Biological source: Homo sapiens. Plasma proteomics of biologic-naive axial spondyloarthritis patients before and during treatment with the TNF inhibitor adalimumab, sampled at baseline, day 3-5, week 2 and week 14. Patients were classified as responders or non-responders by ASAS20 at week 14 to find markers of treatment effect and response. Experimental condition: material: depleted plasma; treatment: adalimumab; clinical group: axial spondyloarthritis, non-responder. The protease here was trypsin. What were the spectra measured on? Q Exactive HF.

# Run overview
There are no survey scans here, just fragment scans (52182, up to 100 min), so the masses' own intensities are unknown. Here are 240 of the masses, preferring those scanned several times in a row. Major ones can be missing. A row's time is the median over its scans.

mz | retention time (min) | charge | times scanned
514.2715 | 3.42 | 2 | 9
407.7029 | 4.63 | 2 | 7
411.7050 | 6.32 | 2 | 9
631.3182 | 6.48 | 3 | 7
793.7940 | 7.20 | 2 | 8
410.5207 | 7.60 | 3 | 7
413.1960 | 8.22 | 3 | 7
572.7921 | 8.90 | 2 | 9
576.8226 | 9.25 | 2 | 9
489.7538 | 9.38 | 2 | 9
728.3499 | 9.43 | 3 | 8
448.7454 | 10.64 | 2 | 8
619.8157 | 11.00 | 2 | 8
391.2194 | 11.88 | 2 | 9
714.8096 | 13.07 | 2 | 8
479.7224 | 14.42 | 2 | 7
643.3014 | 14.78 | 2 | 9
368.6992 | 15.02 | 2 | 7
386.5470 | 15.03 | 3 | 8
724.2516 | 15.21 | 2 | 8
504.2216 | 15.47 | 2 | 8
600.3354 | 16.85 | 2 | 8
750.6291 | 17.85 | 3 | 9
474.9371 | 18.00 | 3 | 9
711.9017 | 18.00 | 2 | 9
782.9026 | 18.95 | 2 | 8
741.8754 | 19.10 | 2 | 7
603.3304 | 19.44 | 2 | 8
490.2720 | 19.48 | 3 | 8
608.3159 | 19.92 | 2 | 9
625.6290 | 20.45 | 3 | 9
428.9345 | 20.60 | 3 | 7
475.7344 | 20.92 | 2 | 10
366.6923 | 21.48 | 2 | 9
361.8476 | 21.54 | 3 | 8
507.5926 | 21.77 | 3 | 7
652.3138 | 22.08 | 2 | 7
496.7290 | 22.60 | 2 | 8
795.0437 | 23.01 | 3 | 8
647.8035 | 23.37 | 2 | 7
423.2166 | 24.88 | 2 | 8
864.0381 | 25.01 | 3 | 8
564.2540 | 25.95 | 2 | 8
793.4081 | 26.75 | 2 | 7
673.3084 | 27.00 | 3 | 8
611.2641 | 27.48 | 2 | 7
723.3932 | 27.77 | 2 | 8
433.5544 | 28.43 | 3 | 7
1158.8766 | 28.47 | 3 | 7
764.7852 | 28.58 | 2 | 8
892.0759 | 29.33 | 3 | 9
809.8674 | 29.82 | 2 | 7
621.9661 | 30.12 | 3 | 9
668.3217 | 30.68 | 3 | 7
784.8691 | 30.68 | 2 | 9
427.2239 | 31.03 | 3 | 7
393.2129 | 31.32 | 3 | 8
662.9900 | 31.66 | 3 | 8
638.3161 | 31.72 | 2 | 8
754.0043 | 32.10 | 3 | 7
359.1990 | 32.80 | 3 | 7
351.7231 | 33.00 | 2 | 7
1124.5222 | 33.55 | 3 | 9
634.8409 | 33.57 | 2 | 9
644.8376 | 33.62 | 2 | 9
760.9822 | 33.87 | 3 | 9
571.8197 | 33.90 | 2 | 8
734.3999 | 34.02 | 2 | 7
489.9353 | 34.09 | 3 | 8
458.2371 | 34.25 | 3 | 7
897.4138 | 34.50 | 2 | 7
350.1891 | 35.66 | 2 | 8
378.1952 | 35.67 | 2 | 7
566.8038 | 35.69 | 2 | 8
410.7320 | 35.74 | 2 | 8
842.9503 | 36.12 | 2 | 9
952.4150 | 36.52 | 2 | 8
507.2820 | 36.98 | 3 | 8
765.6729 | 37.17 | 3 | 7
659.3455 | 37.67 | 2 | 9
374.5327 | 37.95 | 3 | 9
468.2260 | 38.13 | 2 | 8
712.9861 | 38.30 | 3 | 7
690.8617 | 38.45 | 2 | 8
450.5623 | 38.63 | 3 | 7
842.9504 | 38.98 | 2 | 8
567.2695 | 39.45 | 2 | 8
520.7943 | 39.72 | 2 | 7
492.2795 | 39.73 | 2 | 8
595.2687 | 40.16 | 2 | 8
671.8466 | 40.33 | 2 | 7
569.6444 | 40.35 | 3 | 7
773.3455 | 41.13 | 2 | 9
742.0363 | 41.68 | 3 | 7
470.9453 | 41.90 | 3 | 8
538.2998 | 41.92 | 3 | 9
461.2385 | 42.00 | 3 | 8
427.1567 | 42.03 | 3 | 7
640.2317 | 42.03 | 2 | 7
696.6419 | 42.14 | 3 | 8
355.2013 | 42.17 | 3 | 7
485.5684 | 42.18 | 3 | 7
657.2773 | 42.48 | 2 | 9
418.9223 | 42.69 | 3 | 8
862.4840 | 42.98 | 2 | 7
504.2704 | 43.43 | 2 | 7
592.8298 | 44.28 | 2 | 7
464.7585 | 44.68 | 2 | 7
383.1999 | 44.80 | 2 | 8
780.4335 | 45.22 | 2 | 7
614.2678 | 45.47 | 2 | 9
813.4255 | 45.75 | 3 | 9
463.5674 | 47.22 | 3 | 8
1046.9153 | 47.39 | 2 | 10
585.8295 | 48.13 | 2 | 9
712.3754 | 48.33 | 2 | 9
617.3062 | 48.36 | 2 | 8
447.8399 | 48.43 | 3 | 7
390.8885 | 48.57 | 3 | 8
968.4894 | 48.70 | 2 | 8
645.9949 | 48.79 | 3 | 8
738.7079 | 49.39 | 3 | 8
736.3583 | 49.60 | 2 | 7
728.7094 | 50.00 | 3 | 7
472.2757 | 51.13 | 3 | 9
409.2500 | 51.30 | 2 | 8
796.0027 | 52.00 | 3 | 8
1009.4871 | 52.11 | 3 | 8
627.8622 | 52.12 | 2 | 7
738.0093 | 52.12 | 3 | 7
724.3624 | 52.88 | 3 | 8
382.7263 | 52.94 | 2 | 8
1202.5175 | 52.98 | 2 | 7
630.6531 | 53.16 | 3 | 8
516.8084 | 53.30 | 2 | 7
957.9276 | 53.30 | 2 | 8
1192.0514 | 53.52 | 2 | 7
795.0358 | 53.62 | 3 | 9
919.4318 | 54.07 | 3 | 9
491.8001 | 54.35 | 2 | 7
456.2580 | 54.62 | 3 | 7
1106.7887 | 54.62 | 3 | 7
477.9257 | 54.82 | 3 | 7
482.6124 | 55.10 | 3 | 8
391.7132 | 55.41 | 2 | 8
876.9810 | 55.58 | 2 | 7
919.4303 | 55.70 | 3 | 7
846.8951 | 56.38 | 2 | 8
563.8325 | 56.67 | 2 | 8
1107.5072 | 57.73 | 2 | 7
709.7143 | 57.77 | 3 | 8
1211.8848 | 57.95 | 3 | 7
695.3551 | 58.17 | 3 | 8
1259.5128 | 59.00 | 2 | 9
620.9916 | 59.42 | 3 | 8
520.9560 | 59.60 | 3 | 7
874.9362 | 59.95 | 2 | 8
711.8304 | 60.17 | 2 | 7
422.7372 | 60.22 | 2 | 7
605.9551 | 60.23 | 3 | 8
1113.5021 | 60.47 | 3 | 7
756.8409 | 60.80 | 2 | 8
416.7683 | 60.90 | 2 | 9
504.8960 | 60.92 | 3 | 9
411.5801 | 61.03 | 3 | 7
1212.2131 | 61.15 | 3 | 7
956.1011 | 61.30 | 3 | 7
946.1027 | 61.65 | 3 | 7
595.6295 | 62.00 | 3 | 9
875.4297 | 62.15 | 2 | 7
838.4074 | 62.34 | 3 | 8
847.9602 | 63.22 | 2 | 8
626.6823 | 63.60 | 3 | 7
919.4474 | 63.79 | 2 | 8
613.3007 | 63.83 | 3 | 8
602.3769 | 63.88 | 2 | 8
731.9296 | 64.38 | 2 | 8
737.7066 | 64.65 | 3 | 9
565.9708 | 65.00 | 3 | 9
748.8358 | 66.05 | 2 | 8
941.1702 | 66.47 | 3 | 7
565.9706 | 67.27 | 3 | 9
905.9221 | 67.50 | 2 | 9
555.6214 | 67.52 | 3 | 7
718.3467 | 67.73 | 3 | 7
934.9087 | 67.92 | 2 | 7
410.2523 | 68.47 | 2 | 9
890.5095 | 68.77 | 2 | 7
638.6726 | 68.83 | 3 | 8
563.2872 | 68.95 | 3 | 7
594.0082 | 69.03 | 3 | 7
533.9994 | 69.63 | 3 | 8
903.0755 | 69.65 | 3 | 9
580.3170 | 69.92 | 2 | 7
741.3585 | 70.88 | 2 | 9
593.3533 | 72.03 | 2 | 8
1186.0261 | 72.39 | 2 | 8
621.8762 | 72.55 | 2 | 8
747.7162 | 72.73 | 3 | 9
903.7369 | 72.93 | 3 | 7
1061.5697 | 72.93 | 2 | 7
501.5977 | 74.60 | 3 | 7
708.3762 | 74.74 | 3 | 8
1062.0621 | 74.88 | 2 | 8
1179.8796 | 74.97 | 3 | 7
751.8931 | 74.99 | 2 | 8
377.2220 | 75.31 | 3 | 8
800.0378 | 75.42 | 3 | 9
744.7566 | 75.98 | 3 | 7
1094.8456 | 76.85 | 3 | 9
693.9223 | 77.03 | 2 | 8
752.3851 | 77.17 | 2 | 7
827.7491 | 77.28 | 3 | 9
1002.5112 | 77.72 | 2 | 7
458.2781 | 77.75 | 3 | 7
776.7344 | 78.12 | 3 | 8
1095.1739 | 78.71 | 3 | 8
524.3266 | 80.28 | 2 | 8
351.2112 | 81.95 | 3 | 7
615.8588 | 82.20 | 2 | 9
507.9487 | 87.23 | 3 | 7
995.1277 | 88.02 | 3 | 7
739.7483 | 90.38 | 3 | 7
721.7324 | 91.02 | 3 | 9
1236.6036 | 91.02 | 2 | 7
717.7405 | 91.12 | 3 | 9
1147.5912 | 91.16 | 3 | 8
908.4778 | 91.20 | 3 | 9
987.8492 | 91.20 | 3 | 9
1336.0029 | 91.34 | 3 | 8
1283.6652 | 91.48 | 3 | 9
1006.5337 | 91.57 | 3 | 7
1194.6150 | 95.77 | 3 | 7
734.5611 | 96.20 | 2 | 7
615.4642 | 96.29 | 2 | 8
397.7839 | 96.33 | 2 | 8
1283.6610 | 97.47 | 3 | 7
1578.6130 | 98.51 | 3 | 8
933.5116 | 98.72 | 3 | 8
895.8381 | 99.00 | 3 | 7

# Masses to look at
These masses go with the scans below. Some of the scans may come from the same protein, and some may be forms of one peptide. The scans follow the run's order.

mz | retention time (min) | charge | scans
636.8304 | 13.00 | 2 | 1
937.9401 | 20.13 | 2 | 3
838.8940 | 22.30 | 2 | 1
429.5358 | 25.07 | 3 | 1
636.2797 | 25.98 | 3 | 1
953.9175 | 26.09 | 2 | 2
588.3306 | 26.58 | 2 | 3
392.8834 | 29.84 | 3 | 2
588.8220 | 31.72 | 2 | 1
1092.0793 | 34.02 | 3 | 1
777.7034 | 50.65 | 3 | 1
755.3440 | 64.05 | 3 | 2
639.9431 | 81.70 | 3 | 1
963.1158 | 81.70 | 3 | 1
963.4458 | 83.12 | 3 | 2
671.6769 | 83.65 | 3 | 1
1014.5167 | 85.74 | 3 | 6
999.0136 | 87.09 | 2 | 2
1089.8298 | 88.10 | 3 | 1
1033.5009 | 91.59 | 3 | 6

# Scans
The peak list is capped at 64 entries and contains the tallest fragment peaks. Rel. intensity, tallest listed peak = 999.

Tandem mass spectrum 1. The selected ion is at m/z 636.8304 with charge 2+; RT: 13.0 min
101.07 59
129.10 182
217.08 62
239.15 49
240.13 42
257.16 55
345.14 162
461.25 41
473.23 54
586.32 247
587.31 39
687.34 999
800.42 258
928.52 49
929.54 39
ID: SEQKIPEATNR
Est. probability: 99%
Peak labels: y4 at 461.25 | y6 +PE at 687.34 | y7 +I at 800.42 | y8 +K at 928.52 | b2 +SE at 217.08 | b3 +Q at 345.14 | b4 +K at 473.23 | b5 +I at 586.32 | int. QK at 257.16 | Imm-Q at 101.07

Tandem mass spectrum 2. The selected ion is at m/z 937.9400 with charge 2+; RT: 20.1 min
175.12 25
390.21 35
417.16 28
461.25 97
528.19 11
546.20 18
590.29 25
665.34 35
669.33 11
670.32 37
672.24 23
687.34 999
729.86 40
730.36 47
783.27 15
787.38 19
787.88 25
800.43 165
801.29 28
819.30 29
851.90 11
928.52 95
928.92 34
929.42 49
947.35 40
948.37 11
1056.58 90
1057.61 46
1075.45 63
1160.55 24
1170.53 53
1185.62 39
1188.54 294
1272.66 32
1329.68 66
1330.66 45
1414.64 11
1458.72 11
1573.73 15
Relative to scan 1, the neutral mass is about 602.22 Da heavier. The peaks in common include scan 1's y4, y6, y7 and y8. Moved by the same mass: scan 1's b2 to 819.30 (b8 here), b3 to 947.35 (b9 here), b4 to 1075.45 (b10 here), b5 to 1188.54 (b11 here).
ID: ATEDEGSEQKIPEATNR
Est. probability: 99%
Peak labels: y1 +R at 175.12 | y3 +TN at 390.21 | y4 +A at 461.25 | y5 +E at 590.29 | y6 +P at 687.34 | y7 +I at 800.43 | y8 +K at 928.52 | y9 +Q at 1056.58 | y10 +E at 1185.62 | y11 +S at 1272.66 | y12 +G at 1329.68 | y12++ at 665.34 | y13 +E at 1458.72 | y13++ at 729.86 | y14 +D at 1573.73 | y14++ at 787.38 | y15++ +E at 851.90 | b4 at 417.16 | b5 +E at 546.20 | b8 +GSE at 819.30 | b9 +Q at 947.35 | b10 +K at 1075.45 | b11 +I at 1188.54 | b13 +PE at 1414.64 | y6-H2O at 669.33 | y6-NH3 at 670.32 | b5-H2O at 528.19 | b7-H2O at 672.24 | b8-H2O at 801.29 | b11-H2O at 1170.53 | precursor-H2O++ at 928.92 | precursor-NH3++ at 929.42 | y13++ iso1 at 730.36 | y14++ iso1 at 787.88

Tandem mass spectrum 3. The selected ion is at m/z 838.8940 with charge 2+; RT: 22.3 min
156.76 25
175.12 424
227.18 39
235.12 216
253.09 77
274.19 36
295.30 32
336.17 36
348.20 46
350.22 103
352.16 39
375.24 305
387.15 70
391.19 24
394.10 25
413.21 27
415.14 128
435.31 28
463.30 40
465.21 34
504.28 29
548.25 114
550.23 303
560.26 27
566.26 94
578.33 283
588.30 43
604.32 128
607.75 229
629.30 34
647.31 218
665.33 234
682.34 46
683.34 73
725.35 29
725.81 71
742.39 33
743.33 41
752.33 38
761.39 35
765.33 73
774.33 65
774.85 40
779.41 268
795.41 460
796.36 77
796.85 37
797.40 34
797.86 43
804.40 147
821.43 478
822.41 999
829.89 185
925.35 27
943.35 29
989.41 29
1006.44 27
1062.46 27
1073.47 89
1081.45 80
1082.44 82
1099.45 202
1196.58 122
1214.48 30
ID: LIVHN[+0.9840]GYC[+57.0215]DGRSER
Est. probability: 75%
Next best: other (prob. 25%)
Peak labels: y1 +R at 175.12 | y3 +SE at 391.19 | y5 +GR at 604.32 | y9 at 1099.45 | y9++ at 550.23 | y10 +N[+0.9840] at 1214.48 | y10++ at 607.75 | y12++ +VH at 725.81 | b2 +LI at 227.18 | b4 +VH at 463.30 | b5 +N[+0.9840] at 578.33 | b9 at 1073.47 | y9-H2O at 1081.45 | y9-NH3 at 1082.44 | b13-NH3++ at 743.33 | a4 at 435.31 | precursor-H2O++ at 829.89 | int. IVH at 350.22 | int. VHN[+0.9840] at 352.16

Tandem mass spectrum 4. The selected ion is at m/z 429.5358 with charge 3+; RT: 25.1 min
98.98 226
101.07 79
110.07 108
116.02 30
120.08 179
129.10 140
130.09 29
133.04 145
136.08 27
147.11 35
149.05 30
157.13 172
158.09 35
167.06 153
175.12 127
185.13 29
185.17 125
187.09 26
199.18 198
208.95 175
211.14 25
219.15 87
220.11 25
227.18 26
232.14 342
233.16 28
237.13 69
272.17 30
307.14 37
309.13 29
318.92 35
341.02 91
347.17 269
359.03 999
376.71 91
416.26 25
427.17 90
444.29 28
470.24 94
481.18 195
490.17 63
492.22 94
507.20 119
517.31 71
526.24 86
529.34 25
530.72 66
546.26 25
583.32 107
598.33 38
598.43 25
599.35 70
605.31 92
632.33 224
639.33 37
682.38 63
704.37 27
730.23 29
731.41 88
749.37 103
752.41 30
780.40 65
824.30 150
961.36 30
ID: LIVHN[-17.0265]GYC[+57.0215]DGR
Est. probability: 70%
Next best: other (prob. 30%)
Peak labels: y1 +R at 175.12 | y2 +G at 232.14 | y3 +D at 347.17 | y4 +C[+57.0215] at 507.20 | y7 +N[-17.0265]GY at 824.30 | y8 +H at 961.36 | y8++ at 481.18 | y9++ +V at 530.72 | b2 +LI at 227.18 | b7 at 780.40 | y1-NH3 at 158.09 | y4-NH3 at 490.17 | a2 at 199.18 | a7 at 752.41 | Imm-H at 110.07 | Imm-C(cam) at 133.04 | Imm-Y at 136.08

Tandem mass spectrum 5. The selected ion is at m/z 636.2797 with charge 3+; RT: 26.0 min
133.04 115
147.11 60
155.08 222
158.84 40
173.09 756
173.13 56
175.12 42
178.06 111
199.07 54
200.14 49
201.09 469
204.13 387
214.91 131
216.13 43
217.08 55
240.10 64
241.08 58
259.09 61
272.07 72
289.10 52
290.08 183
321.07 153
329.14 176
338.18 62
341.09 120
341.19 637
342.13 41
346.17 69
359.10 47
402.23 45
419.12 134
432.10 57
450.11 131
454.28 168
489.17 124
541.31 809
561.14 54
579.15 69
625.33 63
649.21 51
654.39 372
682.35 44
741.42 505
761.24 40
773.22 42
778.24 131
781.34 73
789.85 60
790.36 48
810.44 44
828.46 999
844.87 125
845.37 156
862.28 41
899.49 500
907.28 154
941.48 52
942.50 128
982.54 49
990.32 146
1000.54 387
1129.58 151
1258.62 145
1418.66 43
ID: AEQC[+57.0215]C[+57.0215]EETASSISLHGK
Est. probability: 99%
Peak labels: y1 +K at 147.11 | y2 +G at 204.13 | y3 +H at 341.19 | y4 +L at 454.28 | y5 +S at 541.31 | y6 +I at 654.39 | y7 +S at 741.42 | y8 +S at 828.46 | y9 +A at 899.49 | y10 +T at 1000.54 | y11 +E at 1129.58 | y12 +E at 1258.62 | y13 +C[+57.0215] at 1418.66 | y14++ +C[+57.0215] at 789.85 | b2 +AE at 201.09 | b3 +Q at 329.14 | b4 +C[+57.0215] at 489.17 | b5 +C[+57.0215] at 649.21 | b6 +E at 778.24 | b7 +E at 907.28 | y8-H2O at 810.44 | y10-H2O at 982.54 | y14-NH3++ at 781.34 | y15-H2O++ at 844.87 | y15-NH3++ at 845.37 | b8-H2O at 990.32 | a2 at 173.09 | int. EE-H2O at 241.08 | int. EE at 259.09 | int. C[+57.0215]E-H2O at 272.07 | int. QC[+57.0215] at 289.10 | int. C[+57.0215]E at 290.08 | int. C[+57.0215]C[+57.0215] at 321.07 | int. SLH at 338.18 | int. C[+57.0215]EE at 419.12 | int. C[+57.0215]C[+57.0215]E-H2O at 432.10 | int. C[+57.0215]C[+57.0215]E at 450.11 | int. C[+57.0215]C[+57.0215]EE at 579.15 | Imm-C(cam) at 133.04

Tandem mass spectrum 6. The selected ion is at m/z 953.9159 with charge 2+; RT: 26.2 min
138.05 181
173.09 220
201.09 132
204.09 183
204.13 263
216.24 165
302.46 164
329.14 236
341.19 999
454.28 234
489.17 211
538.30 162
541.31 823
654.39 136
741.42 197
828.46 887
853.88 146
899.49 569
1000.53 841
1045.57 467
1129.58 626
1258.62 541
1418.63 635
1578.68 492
Same neutral mass as scan 5, at another charge and at about the same time. The peaks in common include scan 5's y6, y7, y8, y9, y10, y11, y12 and y13.
ID: AEQC[+57.0215]C[+57.0215]EETASSISLHGK
Est. probability: 99%
Peak labels: y2 +GK at 204.13 | y3 +H at 341.19 | y4 +L at 454.28 | y5 +S at 541.31 | y6 +I at 654.39 | y7 +S at 741.42 | y8 +S at 828.46 | y9 +A at 899.49 | y10 +T at 1000.53 | y11 +E at 1129.58 | y12 +E at 1258.62 | y13 +C[+57.0215] at 1418.63 | y14 +C[+57.0215] at 1578.68 | y15++ +Q at 853.88 | b2 +AE at 201.09 | b3 +Q at 329.14 | b4 +C[+57.0215] at 489.17 | a2 at 173.09

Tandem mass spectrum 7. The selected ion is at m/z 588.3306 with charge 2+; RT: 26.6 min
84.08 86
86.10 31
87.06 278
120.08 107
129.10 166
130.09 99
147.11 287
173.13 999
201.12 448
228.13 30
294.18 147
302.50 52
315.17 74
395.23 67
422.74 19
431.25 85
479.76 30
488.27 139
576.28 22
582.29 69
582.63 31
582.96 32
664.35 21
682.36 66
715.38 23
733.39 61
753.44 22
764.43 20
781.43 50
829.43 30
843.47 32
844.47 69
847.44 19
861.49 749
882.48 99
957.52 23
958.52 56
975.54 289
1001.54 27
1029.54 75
ID: SLNPNRVTFK
Est. probability: 99%
Peak labels: y1 +K at 147.11 | y2 +F at 294.18 | y3 +T at 395.23 | y6 +NRV at 764.43 | y7 +P at 861.49 | y7++ at 431.25 | y8 +N at 975.54 | y8++ at 488.27 | b2 +SL at 201.12 | b3 +N at 315.17 | b6 +PNR at 682.36 | b7 +V at 781.43 | b8 +T at 882.48 | b9 +F at 1029.54 | y1-H2O at 129.10 | y1-NH3 at 130.09 | y7-H2O at 843.47 | y7-NH3 at 844.47 | y7-NH3++ at 422.74 | y8-H2O at 957.52 | y8-NH3 at 958.52 | y8-NH3++ at 479.76 | b6-H2O at 664.35 | a2 at 173.13 | int. LN at 228.13 | Imm-K-NH3 at 84.08 | Imm-L/I at 86.10 | Imm-N at 87.06 | Imm-F at 120.08

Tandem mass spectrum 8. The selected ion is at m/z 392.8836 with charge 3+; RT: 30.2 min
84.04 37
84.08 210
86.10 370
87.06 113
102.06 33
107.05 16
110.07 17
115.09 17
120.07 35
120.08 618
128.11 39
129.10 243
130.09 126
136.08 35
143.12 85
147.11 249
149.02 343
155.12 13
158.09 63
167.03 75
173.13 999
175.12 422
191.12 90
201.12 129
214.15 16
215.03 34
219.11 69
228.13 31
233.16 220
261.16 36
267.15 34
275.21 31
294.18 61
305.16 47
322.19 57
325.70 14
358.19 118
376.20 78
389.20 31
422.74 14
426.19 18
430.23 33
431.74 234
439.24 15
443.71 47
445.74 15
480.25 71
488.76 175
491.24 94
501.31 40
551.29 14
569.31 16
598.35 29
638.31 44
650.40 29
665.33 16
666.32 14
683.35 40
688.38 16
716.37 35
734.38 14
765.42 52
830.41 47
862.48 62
Compared with scan 7, this peptide measures about 0.98 Da heavier. Shared peaks include scan 7's b2, y1 and y2. Moved by the same mass, divided by the ion's charge: that scan's b6 to 683.35, y7 to 862.48, y7++ to 431.74, y8++ to 488.76.
ID: SLNPN[+0.9840]RVTFK
Est. probability: 98%
Peak labels: y1 +K at 147.11 | y2 +F at 294.18 | y5 +RVT at 650.40 | y5++ at 325.70 | y7 +PN[+0.9840] at 862.48 | y7++ at 431.74 | y8++ +N at 488.76 | b2 +SL at 201.12 | b6 at 683.35 | y1-H2O at 129.10 | y1-NH3 at 130.09 | y7-H2O++ at 422.74 | y8-NH3++ at 480.25 | b6-H2O at 665.33 | b6-NH3 at 666.32 | a2 at 173.13 | int. LN at 228.13 | int. PN[+0.9840]RVT at 569.31 | int. PN[+0.9840]RVTF at 716.37 | Imm-K-NH3 at 84.08 | Imm-L/I at 86.10 | Imm-N at 87.06 | Imm-F at 120.08

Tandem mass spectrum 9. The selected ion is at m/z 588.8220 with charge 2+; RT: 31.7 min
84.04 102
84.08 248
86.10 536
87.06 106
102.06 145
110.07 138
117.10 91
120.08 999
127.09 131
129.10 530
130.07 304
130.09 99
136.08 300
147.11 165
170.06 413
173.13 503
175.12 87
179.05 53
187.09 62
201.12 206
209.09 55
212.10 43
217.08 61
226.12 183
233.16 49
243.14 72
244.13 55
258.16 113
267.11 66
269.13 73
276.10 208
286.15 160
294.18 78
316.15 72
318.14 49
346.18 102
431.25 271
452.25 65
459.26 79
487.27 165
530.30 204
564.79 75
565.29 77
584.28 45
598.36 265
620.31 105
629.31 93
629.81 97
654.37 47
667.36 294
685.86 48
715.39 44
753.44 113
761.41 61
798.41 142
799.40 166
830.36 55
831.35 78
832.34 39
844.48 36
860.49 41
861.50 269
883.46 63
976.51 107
ID: SLN[+0.9840]PNRVTFK
Est. probability: 40%
Next best: other (prob. 60%)
Peak labels: y1 +K at 147.11 | y2 +F at 294.18 | y7 at 861.50 | y7++ at 431.25 | b2 +SL at 201.12 | b3 +N[+0.9840] at 316.15 | b8 at 883.46 | y1-H2O at 129.10 | y1-NH3 at 130.09 | a2 at 173.13 | int. PNRVTF at 715.39 | Imm-K-NH3 at 84.08 | Imm-L/I at 86.10 | Imm-N at 87.06 | Imm-F at 120.08

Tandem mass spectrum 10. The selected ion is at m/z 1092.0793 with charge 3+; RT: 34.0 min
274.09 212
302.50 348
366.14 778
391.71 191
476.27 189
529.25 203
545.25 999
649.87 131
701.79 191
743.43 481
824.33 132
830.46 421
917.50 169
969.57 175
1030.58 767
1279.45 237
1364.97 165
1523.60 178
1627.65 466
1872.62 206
ID: LRC[+57.0215]N[+0.9840]GDNDC[+57.0215]GDFSDEDDC[+57.0215]ESEPRPPC[+57.0215]R selected as M+1
Est. probability: 30%
Next best: LRC[+57.0215]N[+0.9840]GDN[+0.9840]DC[+57.0215]GDFSDEDDC[+57.0215]ESEPRPPC[+57.0215]R (prob. 15%); LRC[+57.0215]NGDN[+0.9840]DC[+57.0215]GDFSDEDDC[+57.0215]ESEPRPPC[+57.0215]R selected as M+1 (prob. 15%); other (prob. 40%)
Peak labels, assuming the first: y4 at 529.25 | y6++ +PR at 391.71 | y11++ at 701.79 | y23++ at 1364.97 | b4 at 545.25

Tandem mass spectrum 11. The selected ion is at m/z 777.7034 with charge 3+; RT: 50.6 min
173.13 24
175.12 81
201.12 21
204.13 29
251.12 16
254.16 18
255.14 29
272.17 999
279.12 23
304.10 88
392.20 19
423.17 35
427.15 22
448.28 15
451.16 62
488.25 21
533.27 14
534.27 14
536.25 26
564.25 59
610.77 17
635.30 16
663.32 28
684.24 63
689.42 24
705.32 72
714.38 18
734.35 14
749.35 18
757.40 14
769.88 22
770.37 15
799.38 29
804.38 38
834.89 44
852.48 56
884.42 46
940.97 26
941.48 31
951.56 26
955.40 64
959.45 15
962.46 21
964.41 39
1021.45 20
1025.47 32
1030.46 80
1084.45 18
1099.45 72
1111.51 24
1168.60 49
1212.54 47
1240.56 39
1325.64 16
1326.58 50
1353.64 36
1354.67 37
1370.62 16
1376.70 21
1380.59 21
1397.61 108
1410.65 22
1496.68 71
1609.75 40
ID: GDMFLVANLGTKEPC[+57.0215]HSSDPR
Est. probability: 99%
Peak labels: y1 +R at 175.12 | y2 +P at 272.17 | y8 at 955.40 | y9 +E at 1084.45 | y10 +K at 1212.54 | y14++ at 799.38 | y15++ +A at 834.89 | y16++ +V at 884.42 | y17++ +L at 940.97 | b3 +GDM at 304.10 | b4 +F at 451.16 | b5 +L at 564.25 | b6 +V at 663.32 | b7 +A at 734.35 | b19++ at 1030.46 | y2-H2O at 254.16 | y2-NH3 at 255.14 | b19-H2O++ at 1021.45 | a4 at 423.17 | a5 at 536.25 | int. MF-CO at 251.12 | int. MF at 279.12 | int. MFL at 392.20 | int. HSSD at 427.15 | int. PC[+57.0215]HSSD at 684.24

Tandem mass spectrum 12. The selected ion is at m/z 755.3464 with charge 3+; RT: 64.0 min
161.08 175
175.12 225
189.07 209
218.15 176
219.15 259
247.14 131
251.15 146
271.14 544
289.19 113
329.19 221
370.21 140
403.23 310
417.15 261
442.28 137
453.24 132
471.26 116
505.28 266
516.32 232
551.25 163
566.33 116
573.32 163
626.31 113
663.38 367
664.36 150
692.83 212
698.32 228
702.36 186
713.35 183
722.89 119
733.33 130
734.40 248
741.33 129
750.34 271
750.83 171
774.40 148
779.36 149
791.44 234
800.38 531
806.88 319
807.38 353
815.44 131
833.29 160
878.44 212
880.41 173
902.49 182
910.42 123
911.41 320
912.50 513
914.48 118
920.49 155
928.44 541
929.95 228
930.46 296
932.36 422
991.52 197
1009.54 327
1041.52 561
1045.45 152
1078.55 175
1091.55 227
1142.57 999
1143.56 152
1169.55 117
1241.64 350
ID: not identified

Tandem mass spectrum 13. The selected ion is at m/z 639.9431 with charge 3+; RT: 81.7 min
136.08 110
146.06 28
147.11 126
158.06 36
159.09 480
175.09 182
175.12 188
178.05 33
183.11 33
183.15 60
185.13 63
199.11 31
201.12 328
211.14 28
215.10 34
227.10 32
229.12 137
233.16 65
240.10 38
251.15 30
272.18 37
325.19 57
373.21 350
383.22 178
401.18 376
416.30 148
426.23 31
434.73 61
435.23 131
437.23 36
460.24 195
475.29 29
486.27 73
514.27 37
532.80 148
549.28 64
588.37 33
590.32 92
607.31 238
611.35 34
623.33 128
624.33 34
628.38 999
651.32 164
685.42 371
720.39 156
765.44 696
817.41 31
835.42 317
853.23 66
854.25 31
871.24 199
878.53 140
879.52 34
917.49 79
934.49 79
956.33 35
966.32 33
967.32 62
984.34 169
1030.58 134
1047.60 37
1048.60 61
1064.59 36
ID: EQLQDM[+15.9949]GLVDLFSPEK and an iron(III) ion in place of three protons (+52.911 Da), position not fixed by the fragments
Est. probability: 90%
Peak labels: y1 +K at 147.11 | y3 +PE at 373.21 | y4 +S at 460.24 | y5 +F at 607.31 | y6 +L at 720.39 | y7 +D at 835.42 | y8 +V at 934.49 | b7 at 871.24 | b8 +L at 984.34 | y7-H2O at 817.41 | b7-H2O at 853.23 | b8-H2O at 966.32 | a8 at 956.33

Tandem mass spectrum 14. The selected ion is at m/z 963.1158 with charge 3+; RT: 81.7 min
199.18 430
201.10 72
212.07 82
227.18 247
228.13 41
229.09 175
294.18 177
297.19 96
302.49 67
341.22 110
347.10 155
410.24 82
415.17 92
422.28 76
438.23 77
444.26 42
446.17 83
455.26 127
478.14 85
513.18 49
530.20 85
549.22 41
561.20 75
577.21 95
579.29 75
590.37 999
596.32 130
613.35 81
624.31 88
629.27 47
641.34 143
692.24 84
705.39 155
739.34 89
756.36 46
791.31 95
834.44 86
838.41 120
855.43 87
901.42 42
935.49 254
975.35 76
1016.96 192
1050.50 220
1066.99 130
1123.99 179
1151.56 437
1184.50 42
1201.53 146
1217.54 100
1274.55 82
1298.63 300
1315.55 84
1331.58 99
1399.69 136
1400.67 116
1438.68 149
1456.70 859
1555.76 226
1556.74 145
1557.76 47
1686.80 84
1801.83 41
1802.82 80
ID: LLNNWDVC[+57.0215]ADMVGTFTDTEDPAKFK
Est. probability: 99%
Peak labels: y2 +FK at 294.18 | y3 +K at 422.28 | y5 +PA at 590.37 | y6 +D at 705.39 | y7 +E at 834.44 | y8 +T at 935.49 | y9 +D at 1050.50 | y10 +T at 1151.56 | y11 +F at 1298.63 | y13 +GT at 1456.70 | y14 +V at 1555.76 | y15 +M at 1686.80 | y16 +D at 1801.83 | y16++ at 901.42 | y18++ +C[+57.0215]A at 1016.96 | y20++ +DV at 1123.99 | b2 +LL at 227.18 | b3 +N at 341.22 | b4 +N at 455.26 | b5 +W at 641.34 | b6 +D at 756.36 | b7 +V at 855.43 | b10 +C[+57.0215]AD at 1201.53 | y13-H2O at 1438.68 | b4-NH3 at 438.23 | b5-NH3 at 624.31 | b6-NH3 at 739.34 | b7-NH3 at 838.41 | b10-NH3 at 1184.50 | b11-NH3 at 1315.55 | a2 at 199.18 | a5 at 613.35 | int. NN-CO at 201.10 | int. LN at 228.13 | int. NN at 229.09 | int. PAK at 297.19 | int. C[+57.0215]AD at 347.10 | int. NNW at 415.17 | int. PAKF at 444.26 | int. DVC[+57.0215]A at 446.17 | int. C[+57.0215]ADM at 478.14 | int. NNWD at 530.20

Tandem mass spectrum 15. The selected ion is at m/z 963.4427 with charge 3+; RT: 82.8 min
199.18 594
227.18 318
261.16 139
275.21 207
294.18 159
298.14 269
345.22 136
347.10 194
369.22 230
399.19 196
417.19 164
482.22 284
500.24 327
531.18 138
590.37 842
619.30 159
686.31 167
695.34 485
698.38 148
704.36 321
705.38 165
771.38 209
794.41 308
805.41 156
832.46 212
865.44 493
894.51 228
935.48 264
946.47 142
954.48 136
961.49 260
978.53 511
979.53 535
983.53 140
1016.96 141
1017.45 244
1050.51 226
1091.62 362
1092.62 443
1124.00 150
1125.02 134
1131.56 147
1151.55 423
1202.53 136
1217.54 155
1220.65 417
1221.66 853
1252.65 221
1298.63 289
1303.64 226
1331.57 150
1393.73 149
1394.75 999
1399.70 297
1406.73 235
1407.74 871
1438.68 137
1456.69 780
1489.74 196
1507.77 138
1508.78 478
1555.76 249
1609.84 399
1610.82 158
ID: LLN[+0.9840]NWDVC[+57.0215]ADMVGTFTDTEDPAKFK
Est. probability: 45%
Next best: LLNN[+0.9840]WDVC[+57.0215]ADMVGTFTDTEDPAKFK (prob. 45%)
Peak labels, assuming the first: y2 +FK at 294.18 | y5 +PAK at 590.37 | y8 +TED at 935.48 | y9 +D at 1050.51 | y10 +T at 1151.55 | y11 +F at 1298.63 | y13 +GT at 1456.69 | y14 +V at 1555.76 | y18++ at 1016.96 | y20++ +DV at 1124.00 | y23++ +N[+0.9840]NW at 1331.57 | b2 +LL at 227.18 | b10 at 1202.53 | y13-H2O at 1438.68 | a2 at 199.18 | int. C[+57.0215]AD at 347.10 | int. N[+0.9840]NWD at 531.18

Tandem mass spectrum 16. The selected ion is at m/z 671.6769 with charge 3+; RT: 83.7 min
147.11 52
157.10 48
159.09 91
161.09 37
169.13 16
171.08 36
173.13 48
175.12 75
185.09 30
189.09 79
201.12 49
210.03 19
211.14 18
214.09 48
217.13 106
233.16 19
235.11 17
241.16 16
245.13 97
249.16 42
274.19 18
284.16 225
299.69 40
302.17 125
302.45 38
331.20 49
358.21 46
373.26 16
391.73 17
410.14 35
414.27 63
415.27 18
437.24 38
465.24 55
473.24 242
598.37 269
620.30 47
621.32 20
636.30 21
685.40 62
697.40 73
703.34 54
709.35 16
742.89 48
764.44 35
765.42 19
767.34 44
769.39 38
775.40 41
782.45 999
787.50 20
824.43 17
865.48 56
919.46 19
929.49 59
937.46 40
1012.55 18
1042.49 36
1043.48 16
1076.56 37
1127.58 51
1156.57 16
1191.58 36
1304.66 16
ID: TSIYPFLDFM[+15.9949]PSPQVVR
Est. probability: 99%
Peak labels: y1 +R at 175.12 | y2 +V at 274.19 | y3 +V at 373.26 | y5 +PQ at 598.37 | y5++ at 299.69 | y6 +S at 685.40 | y7 +P at 782.45 | y7++ at 391.73 | y8 +M[+15.9949] at 929.49 | y9 +F at 1076.56 | y10 +D at 1191.58 | y11 +L at 1304.66 | b2 +TS at 189.09 | b3 +I at 302.17 | b4 +Y at 465.24 | b6 +PF at 709.35 | b8 +LD at 937.46 | y7-H2O at 764.44 | y7-NH3 at 765.42 | y10-CH4SO at 1127.58 | b2-H2O at 171.08 | b3-H2O at 284.16 | b8-H2O at 919.46 | a2 at 161.09 | a4 at 437.24 | int. PS-CO at 157.10 | int. SI-CO at 173.13 | int. PS at 185.09 | int. SI at 201.12 | int. PF-CO at 217.13 | int. PF at 245.13 | int. PFL at 358.21 | int. DFM[+15.9949] at 410.14 | int. PFLD at 473.24 | int. PFLDF at 620.30 | int. PFLDFM[+15.9949] at 767.34

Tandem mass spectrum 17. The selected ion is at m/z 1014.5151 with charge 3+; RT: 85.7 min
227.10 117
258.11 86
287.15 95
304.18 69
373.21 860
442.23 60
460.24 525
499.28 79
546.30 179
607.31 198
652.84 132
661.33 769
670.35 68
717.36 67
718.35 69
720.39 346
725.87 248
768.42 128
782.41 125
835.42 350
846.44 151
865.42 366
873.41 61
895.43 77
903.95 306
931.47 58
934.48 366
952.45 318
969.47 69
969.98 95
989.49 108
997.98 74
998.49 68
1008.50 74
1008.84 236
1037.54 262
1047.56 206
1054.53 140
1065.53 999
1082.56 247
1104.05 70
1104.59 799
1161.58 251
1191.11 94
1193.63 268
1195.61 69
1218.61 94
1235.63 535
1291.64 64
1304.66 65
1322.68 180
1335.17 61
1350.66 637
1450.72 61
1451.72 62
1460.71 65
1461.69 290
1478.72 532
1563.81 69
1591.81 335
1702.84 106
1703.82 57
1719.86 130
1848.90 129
Compared with scan 13, the neutral mass is about 1123.72 Da heavier. The peaks in common include scan 13's y3, y4, y5, y6, y7 and y8.
ID: FRIEDGFSLKEQLQDMGLVDLFSPEK
Est. probability: 99%
Peak labels: y3 +PEK at 373.21 | y4 +S at 460.24 | y5 +F at 607.31 | y6 +L at 720.39 | y7 +D at 835.42 | y8 +V at 934.48 | y9 +L at 1047.56 | y10 +G at 1104.59 | y11 +M at 1235.63 | y12 +D at 1350.66 | y13 +Q at 1478.72 | y14 +L at 1591.81 | y15 +Q at 1719.86 | y16 +E at 1848.90 | y21++ at 1191.11 | b2 +FR at 304.18 | b4 +IE at 546.30 | b5 +D at 661.33 | b6 +G at 718.35 | b7 +F at 865.42 | b8 +S at 952.45 | b9 +L at 1065.53 | b10 +K at 1193.63 | b11 +E at 1322.68 | b12 +Q at 1450.72 | b12++ at 725.87 | b13 +L at 1563.81 | b13++ at 782.41 | b14++ +Q at 846.44 | b15++ +D at 903.95 | b16++ +M at 969.47 | b17++ +G at 997.98 | b18++ +L at 1054.53 | b19++ +V at 1104.05 | b20++ +D at 1161.58 | b22++ +LF at 1291.64 | b23++ +S at 1335.17 | y4-H2O at 442.23 | y11-NH3 at 1218.61 | y13-H2O at 1460.71 | y13-NH3 at 1461.69 | y15-NH3 at 1702.84 | b2-NH3 at 287.15 | b11-H2O at 1304.66 | b11-H2O++ at 652.84 | b12-NH3++ at 717.36 | b15-NH3++ at 895.43 | a9 at 1037.54 | precursor-H2O+++ at 1008.50 | precursor-NH3+++ at 1008.84 | int. PE at 227.10 | int. EQ at 258.11 | int. LKEQ at 499.28 | b12 iso1 at 1451.72

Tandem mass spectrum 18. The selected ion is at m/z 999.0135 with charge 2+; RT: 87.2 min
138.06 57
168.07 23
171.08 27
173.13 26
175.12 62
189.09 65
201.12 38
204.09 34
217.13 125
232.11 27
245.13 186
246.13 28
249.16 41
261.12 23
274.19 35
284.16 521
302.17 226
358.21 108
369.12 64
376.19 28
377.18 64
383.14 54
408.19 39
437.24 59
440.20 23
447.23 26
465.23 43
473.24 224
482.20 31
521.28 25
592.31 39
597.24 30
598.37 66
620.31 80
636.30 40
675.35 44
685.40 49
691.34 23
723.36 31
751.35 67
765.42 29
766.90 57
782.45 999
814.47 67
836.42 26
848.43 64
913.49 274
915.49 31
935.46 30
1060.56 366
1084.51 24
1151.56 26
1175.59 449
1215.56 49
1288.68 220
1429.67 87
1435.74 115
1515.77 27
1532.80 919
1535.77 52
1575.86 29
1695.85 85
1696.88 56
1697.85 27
Compared with scan 16, the neutral mass is about 16.00 Da lighter. The peaks in common include scan 16's b2, b3, b4, y1, y2, y5, y6 and y7. Shifted by that mass: scan 16's y8 to 913.49, y9 to 1060.56, y10 to 1175.59, y11 to 1288.68.
ID: TSIYPFLDFMPSPQVVR
Est. probability: 99%
Peak labels: y1 +R at 175.12 | y2 +V at 274.19 | y5 +PQV at 598.37 | y6 +S at 685.40 | y7 +P at 782.45 | y8 +M at 913.49 | y9 +F at 1060.56 | y10 +D at 1175.59 | y11 +L at 1288.68 | y12 +F at 1435.74 | y13 +P at 1532.80 | y13++ at 766.90 | y14 +Y at 1695.85 | y14++ at 848.43 | b2 +TS at 189.09 | b3 +I at 302.17 | b4 +Y at 465.23 | y7-NH3 at 765.42 | y13-NH3 at 1515.77 | b2-H2O at 171.08 | b3-H2O at 284.16 | b4-H2O at 447.23 | b6-H2O at 691.34 | a4 at 437.24 | int. SI-CO at 173.13 | int. SI at 201.12 | int. PF-CO at 217.13 | int. PF at 245.13 | int. YP at 261.12 | int. PFL at 358.21 | int. FLD at 376.19 | int. YPF at 408.19 | int. PFLD at 473.24 | int. IYPF at 521.28 | int. PFLDF at 620.31 | int. PFLDFM at 751.35

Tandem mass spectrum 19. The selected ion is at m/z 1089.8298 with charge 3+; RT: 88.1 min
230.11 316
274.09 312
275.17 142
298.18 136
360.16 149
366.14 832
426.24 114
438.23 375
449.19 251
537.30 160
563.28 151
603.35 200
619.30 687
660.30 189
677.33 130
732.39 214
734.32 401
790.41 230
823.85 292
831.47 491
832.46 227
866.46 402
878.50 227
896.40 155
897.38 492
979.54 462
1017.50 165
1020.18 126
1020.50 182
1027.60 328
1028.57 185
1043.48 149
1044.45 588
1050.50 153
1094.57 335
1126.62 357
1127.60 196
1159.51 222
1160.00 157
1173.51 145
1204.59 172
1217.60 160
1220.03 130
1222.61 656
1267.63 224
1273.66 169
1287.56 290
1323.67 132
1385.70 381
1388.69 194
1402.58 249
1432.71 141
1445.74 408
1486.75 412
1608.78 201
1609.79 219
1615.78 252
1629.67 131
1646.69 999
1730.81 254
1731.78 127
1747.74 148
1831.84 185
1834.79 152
ID: TAGYGINILGM[+15.9949]DPLSTPFDNEFYN[+0.9840]GLC[+57.0215]NR selected as M+1
Est. probability: 90%
Peak labels: y3 +C[+57.0215]NR at 449.19 | y5 +GL at 619.30 | y6 +N[+0.9840] at 734.32 | y7 +Y at 897.38 | y8 +F at 1044.45 | y9 +E at 1173.51 | y10 +N at 1287.56 | y11 +D at 1402.58 | y13 +PF at 1646.69 | y13++ at 823.85 | y14 +T at 1747.74 | y15 +S at 1834.79 | b3 +TAG at 230.11 | b6 +YGI at 563.28 | b7 +N at 677.33 | b8 +I at 790.41 | b14 at 1432.71 | y13-NH3 at 1629.67 | b7-NH3 at 660.30 | int. PLS at 298.18 | int. PFD at 360.16

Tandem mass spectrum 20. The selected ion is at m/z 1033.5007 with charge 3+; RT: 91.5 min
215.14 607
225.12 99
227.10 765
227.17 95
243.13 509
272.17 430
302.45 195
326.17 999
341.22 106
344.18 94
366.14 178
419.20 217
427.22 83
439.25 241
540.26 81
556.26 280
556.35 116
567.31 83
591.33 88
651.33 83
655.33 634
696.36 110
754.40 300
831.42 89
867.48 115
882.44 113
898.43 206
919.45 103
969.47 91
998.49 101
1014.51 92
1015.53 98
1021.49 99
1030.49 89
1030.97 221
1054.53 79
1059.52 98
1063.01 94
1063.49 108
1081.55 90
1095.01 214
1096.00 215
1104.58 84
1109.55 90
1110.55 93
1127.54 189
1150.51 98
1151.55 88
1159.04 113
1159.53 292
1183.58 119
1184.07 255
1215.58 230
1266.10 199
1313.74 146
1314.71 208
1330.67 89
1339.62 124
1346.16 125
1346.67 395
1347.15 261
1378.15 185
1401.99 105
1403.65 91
ID: ELTPEVLQEWLDELEEMM[+15.9949]LVVHM[+15.9949]PR
Est. probability: 90%
Next best: ELTPEVLQEWLDELEEM[+15.9949]MLVVHM[+15.9949]PR (prob. 10%)
Peak labels, assuming the first: y2 +PR at 272.17 | y3 +M[+15.9949] at 419.20 | y4 +H at 556.26 | y5 +V at 655.33 | y6 +V at 754.40 | y7 +L at 867.48 | y8 +M[+15.9949] at 1014.51 | y11 +EEM at 1403.65 | y16++ at 1030.49 | y17++ +E at 1095.01 | y18++ +Q at 1159.04 | y19++ +L at 1215.58 | y22++ +PEV at 1378.15 | b2 +EL at 243.13 | b3 +T at 344.18 | y5-CH4SO at 591.33 | y16-CH4SO++ at 998.49 | y16-H2O++ at 1021.49 | y17-CH4SO++ at 1063.01 | y18-NH3++ at 1150.51 | y19-CH4SO++ at 1183.58 | y22-CH4SO++ at 1346.16 | b2-H2O at 225.12 | b3-H2O at 326.17 | b6-H2O at 651.33 | a2 at 215.14 | int. PE at 227.10 | int. VLQ at 341.22 | int. TPEV at 427.22 | int. PEVL at 439.25 | int. PEVLQ at 567.31 | int. PEVLQE at 696.36 | y8 iso1 at 1015.53 | y18++ iso1 at 1159.53 | y19-CH4SO++ iso1 at 1184.07

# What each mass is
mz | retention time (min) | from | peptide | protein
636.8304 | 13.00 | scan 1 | SEQKIPEATNR | SERPINC1
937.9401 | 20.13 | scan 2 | ATEDEGSEQKIPEATNR | SERPINC1
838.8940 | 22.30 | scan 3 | LIVHN[+0.9840]GYC[+57.0215]DGRSER (uncertain) | RBP4, if the peptide is right
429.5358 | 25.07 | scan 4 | LIVHN[-17.0265]GYC[+57.0215]DGR (uncertain) | RBP4, if the peptide is right
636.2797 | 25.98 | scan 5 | AEQC[+57.0215]C[+57.0215]EETASSISLHGK | C9
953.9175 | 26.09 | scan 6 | AEQC[+57.0215]C[+57.0215]EETASSISLHGK | C9
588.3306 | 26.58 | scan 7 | SLNPNRVTFK | SERPINC1
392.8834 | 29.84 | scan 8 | SLNPN[+0.9840]RVTFK | SERPINC1
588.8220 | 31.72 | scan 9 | SLN[+0.9840]PNRVTFK (only a guess) | SERPINC1, if the peptide is right
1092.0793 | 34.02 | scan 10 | LRC[+57.0215]N[+0.9840]GDNDC[+57.0215]GDFSDEDDC[+57.0215]ESEPRPPC[+57.0215]R selected as M+1 (only a guess) | C9, if the peptide is right
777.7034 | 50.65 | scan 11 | GDMFLVANLGTKEPC[+57.0215]HSSDPR | BTD
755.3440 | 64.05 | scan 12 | unassigned | -
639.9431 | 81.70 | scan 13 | EQLQDM[+15.9949]GLVDLFSPEK and an iron(III) ion in place of three protons (+52.911 Da), position not fixed by the fragments | SERPINC1
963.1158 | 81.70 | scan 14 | LLNNWDVC[+57.0215]ADMVGTFTDTEDPAKFK | RBP4
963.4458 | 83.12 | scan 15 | LLN[+0.9840]NWDVC[+57.0215]ADMVGTFTDTEDPAKFK (site uncertain) | RBP4
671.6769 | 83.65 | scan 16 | TSIYPFLDFM[+15.9949]PSPQVVR | BTD
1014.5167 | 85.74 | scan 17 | FRIEDGFSLKEQLQDMGLVDLFSPEK | SERPINC1
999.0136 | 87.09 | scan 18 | TSIYPFLDFMPSPQVVR | BTD
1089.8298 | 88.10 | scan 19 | TAGYGINILGM[+15.9949]DPLSTPFDNEFYN[+0.9840]GLC[+57.0215]NR selected as M+1 | C9
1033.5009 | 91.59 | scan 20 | ELTPEVLQEWLDELEEMM[+15.9949]LVVHM[+15.9949]PR (site uncertain) | SERPINC1

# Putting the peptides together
- Scans 1, 2, 7, 8, 13, 17 and 20: 6 peptides of Antithrombin-III (SERPINC1, P01008). These scans cover residues 62-78, 330-380 and 426-435 of its 464 residues. Scan 9 may belong here too.
- Scans 5, 6 and 19: 2 peptides of Complement component C9 (C9, P02748). These scans cover residues 155-183 and 251-267 of its 559 residues. Scan 10 may belong here too.
- Scans 11, 16 and 18: 2 peptides of Biotinidase (BTD, P43251). These scans cover residues 123-139 and 165-185 of its 543 residues.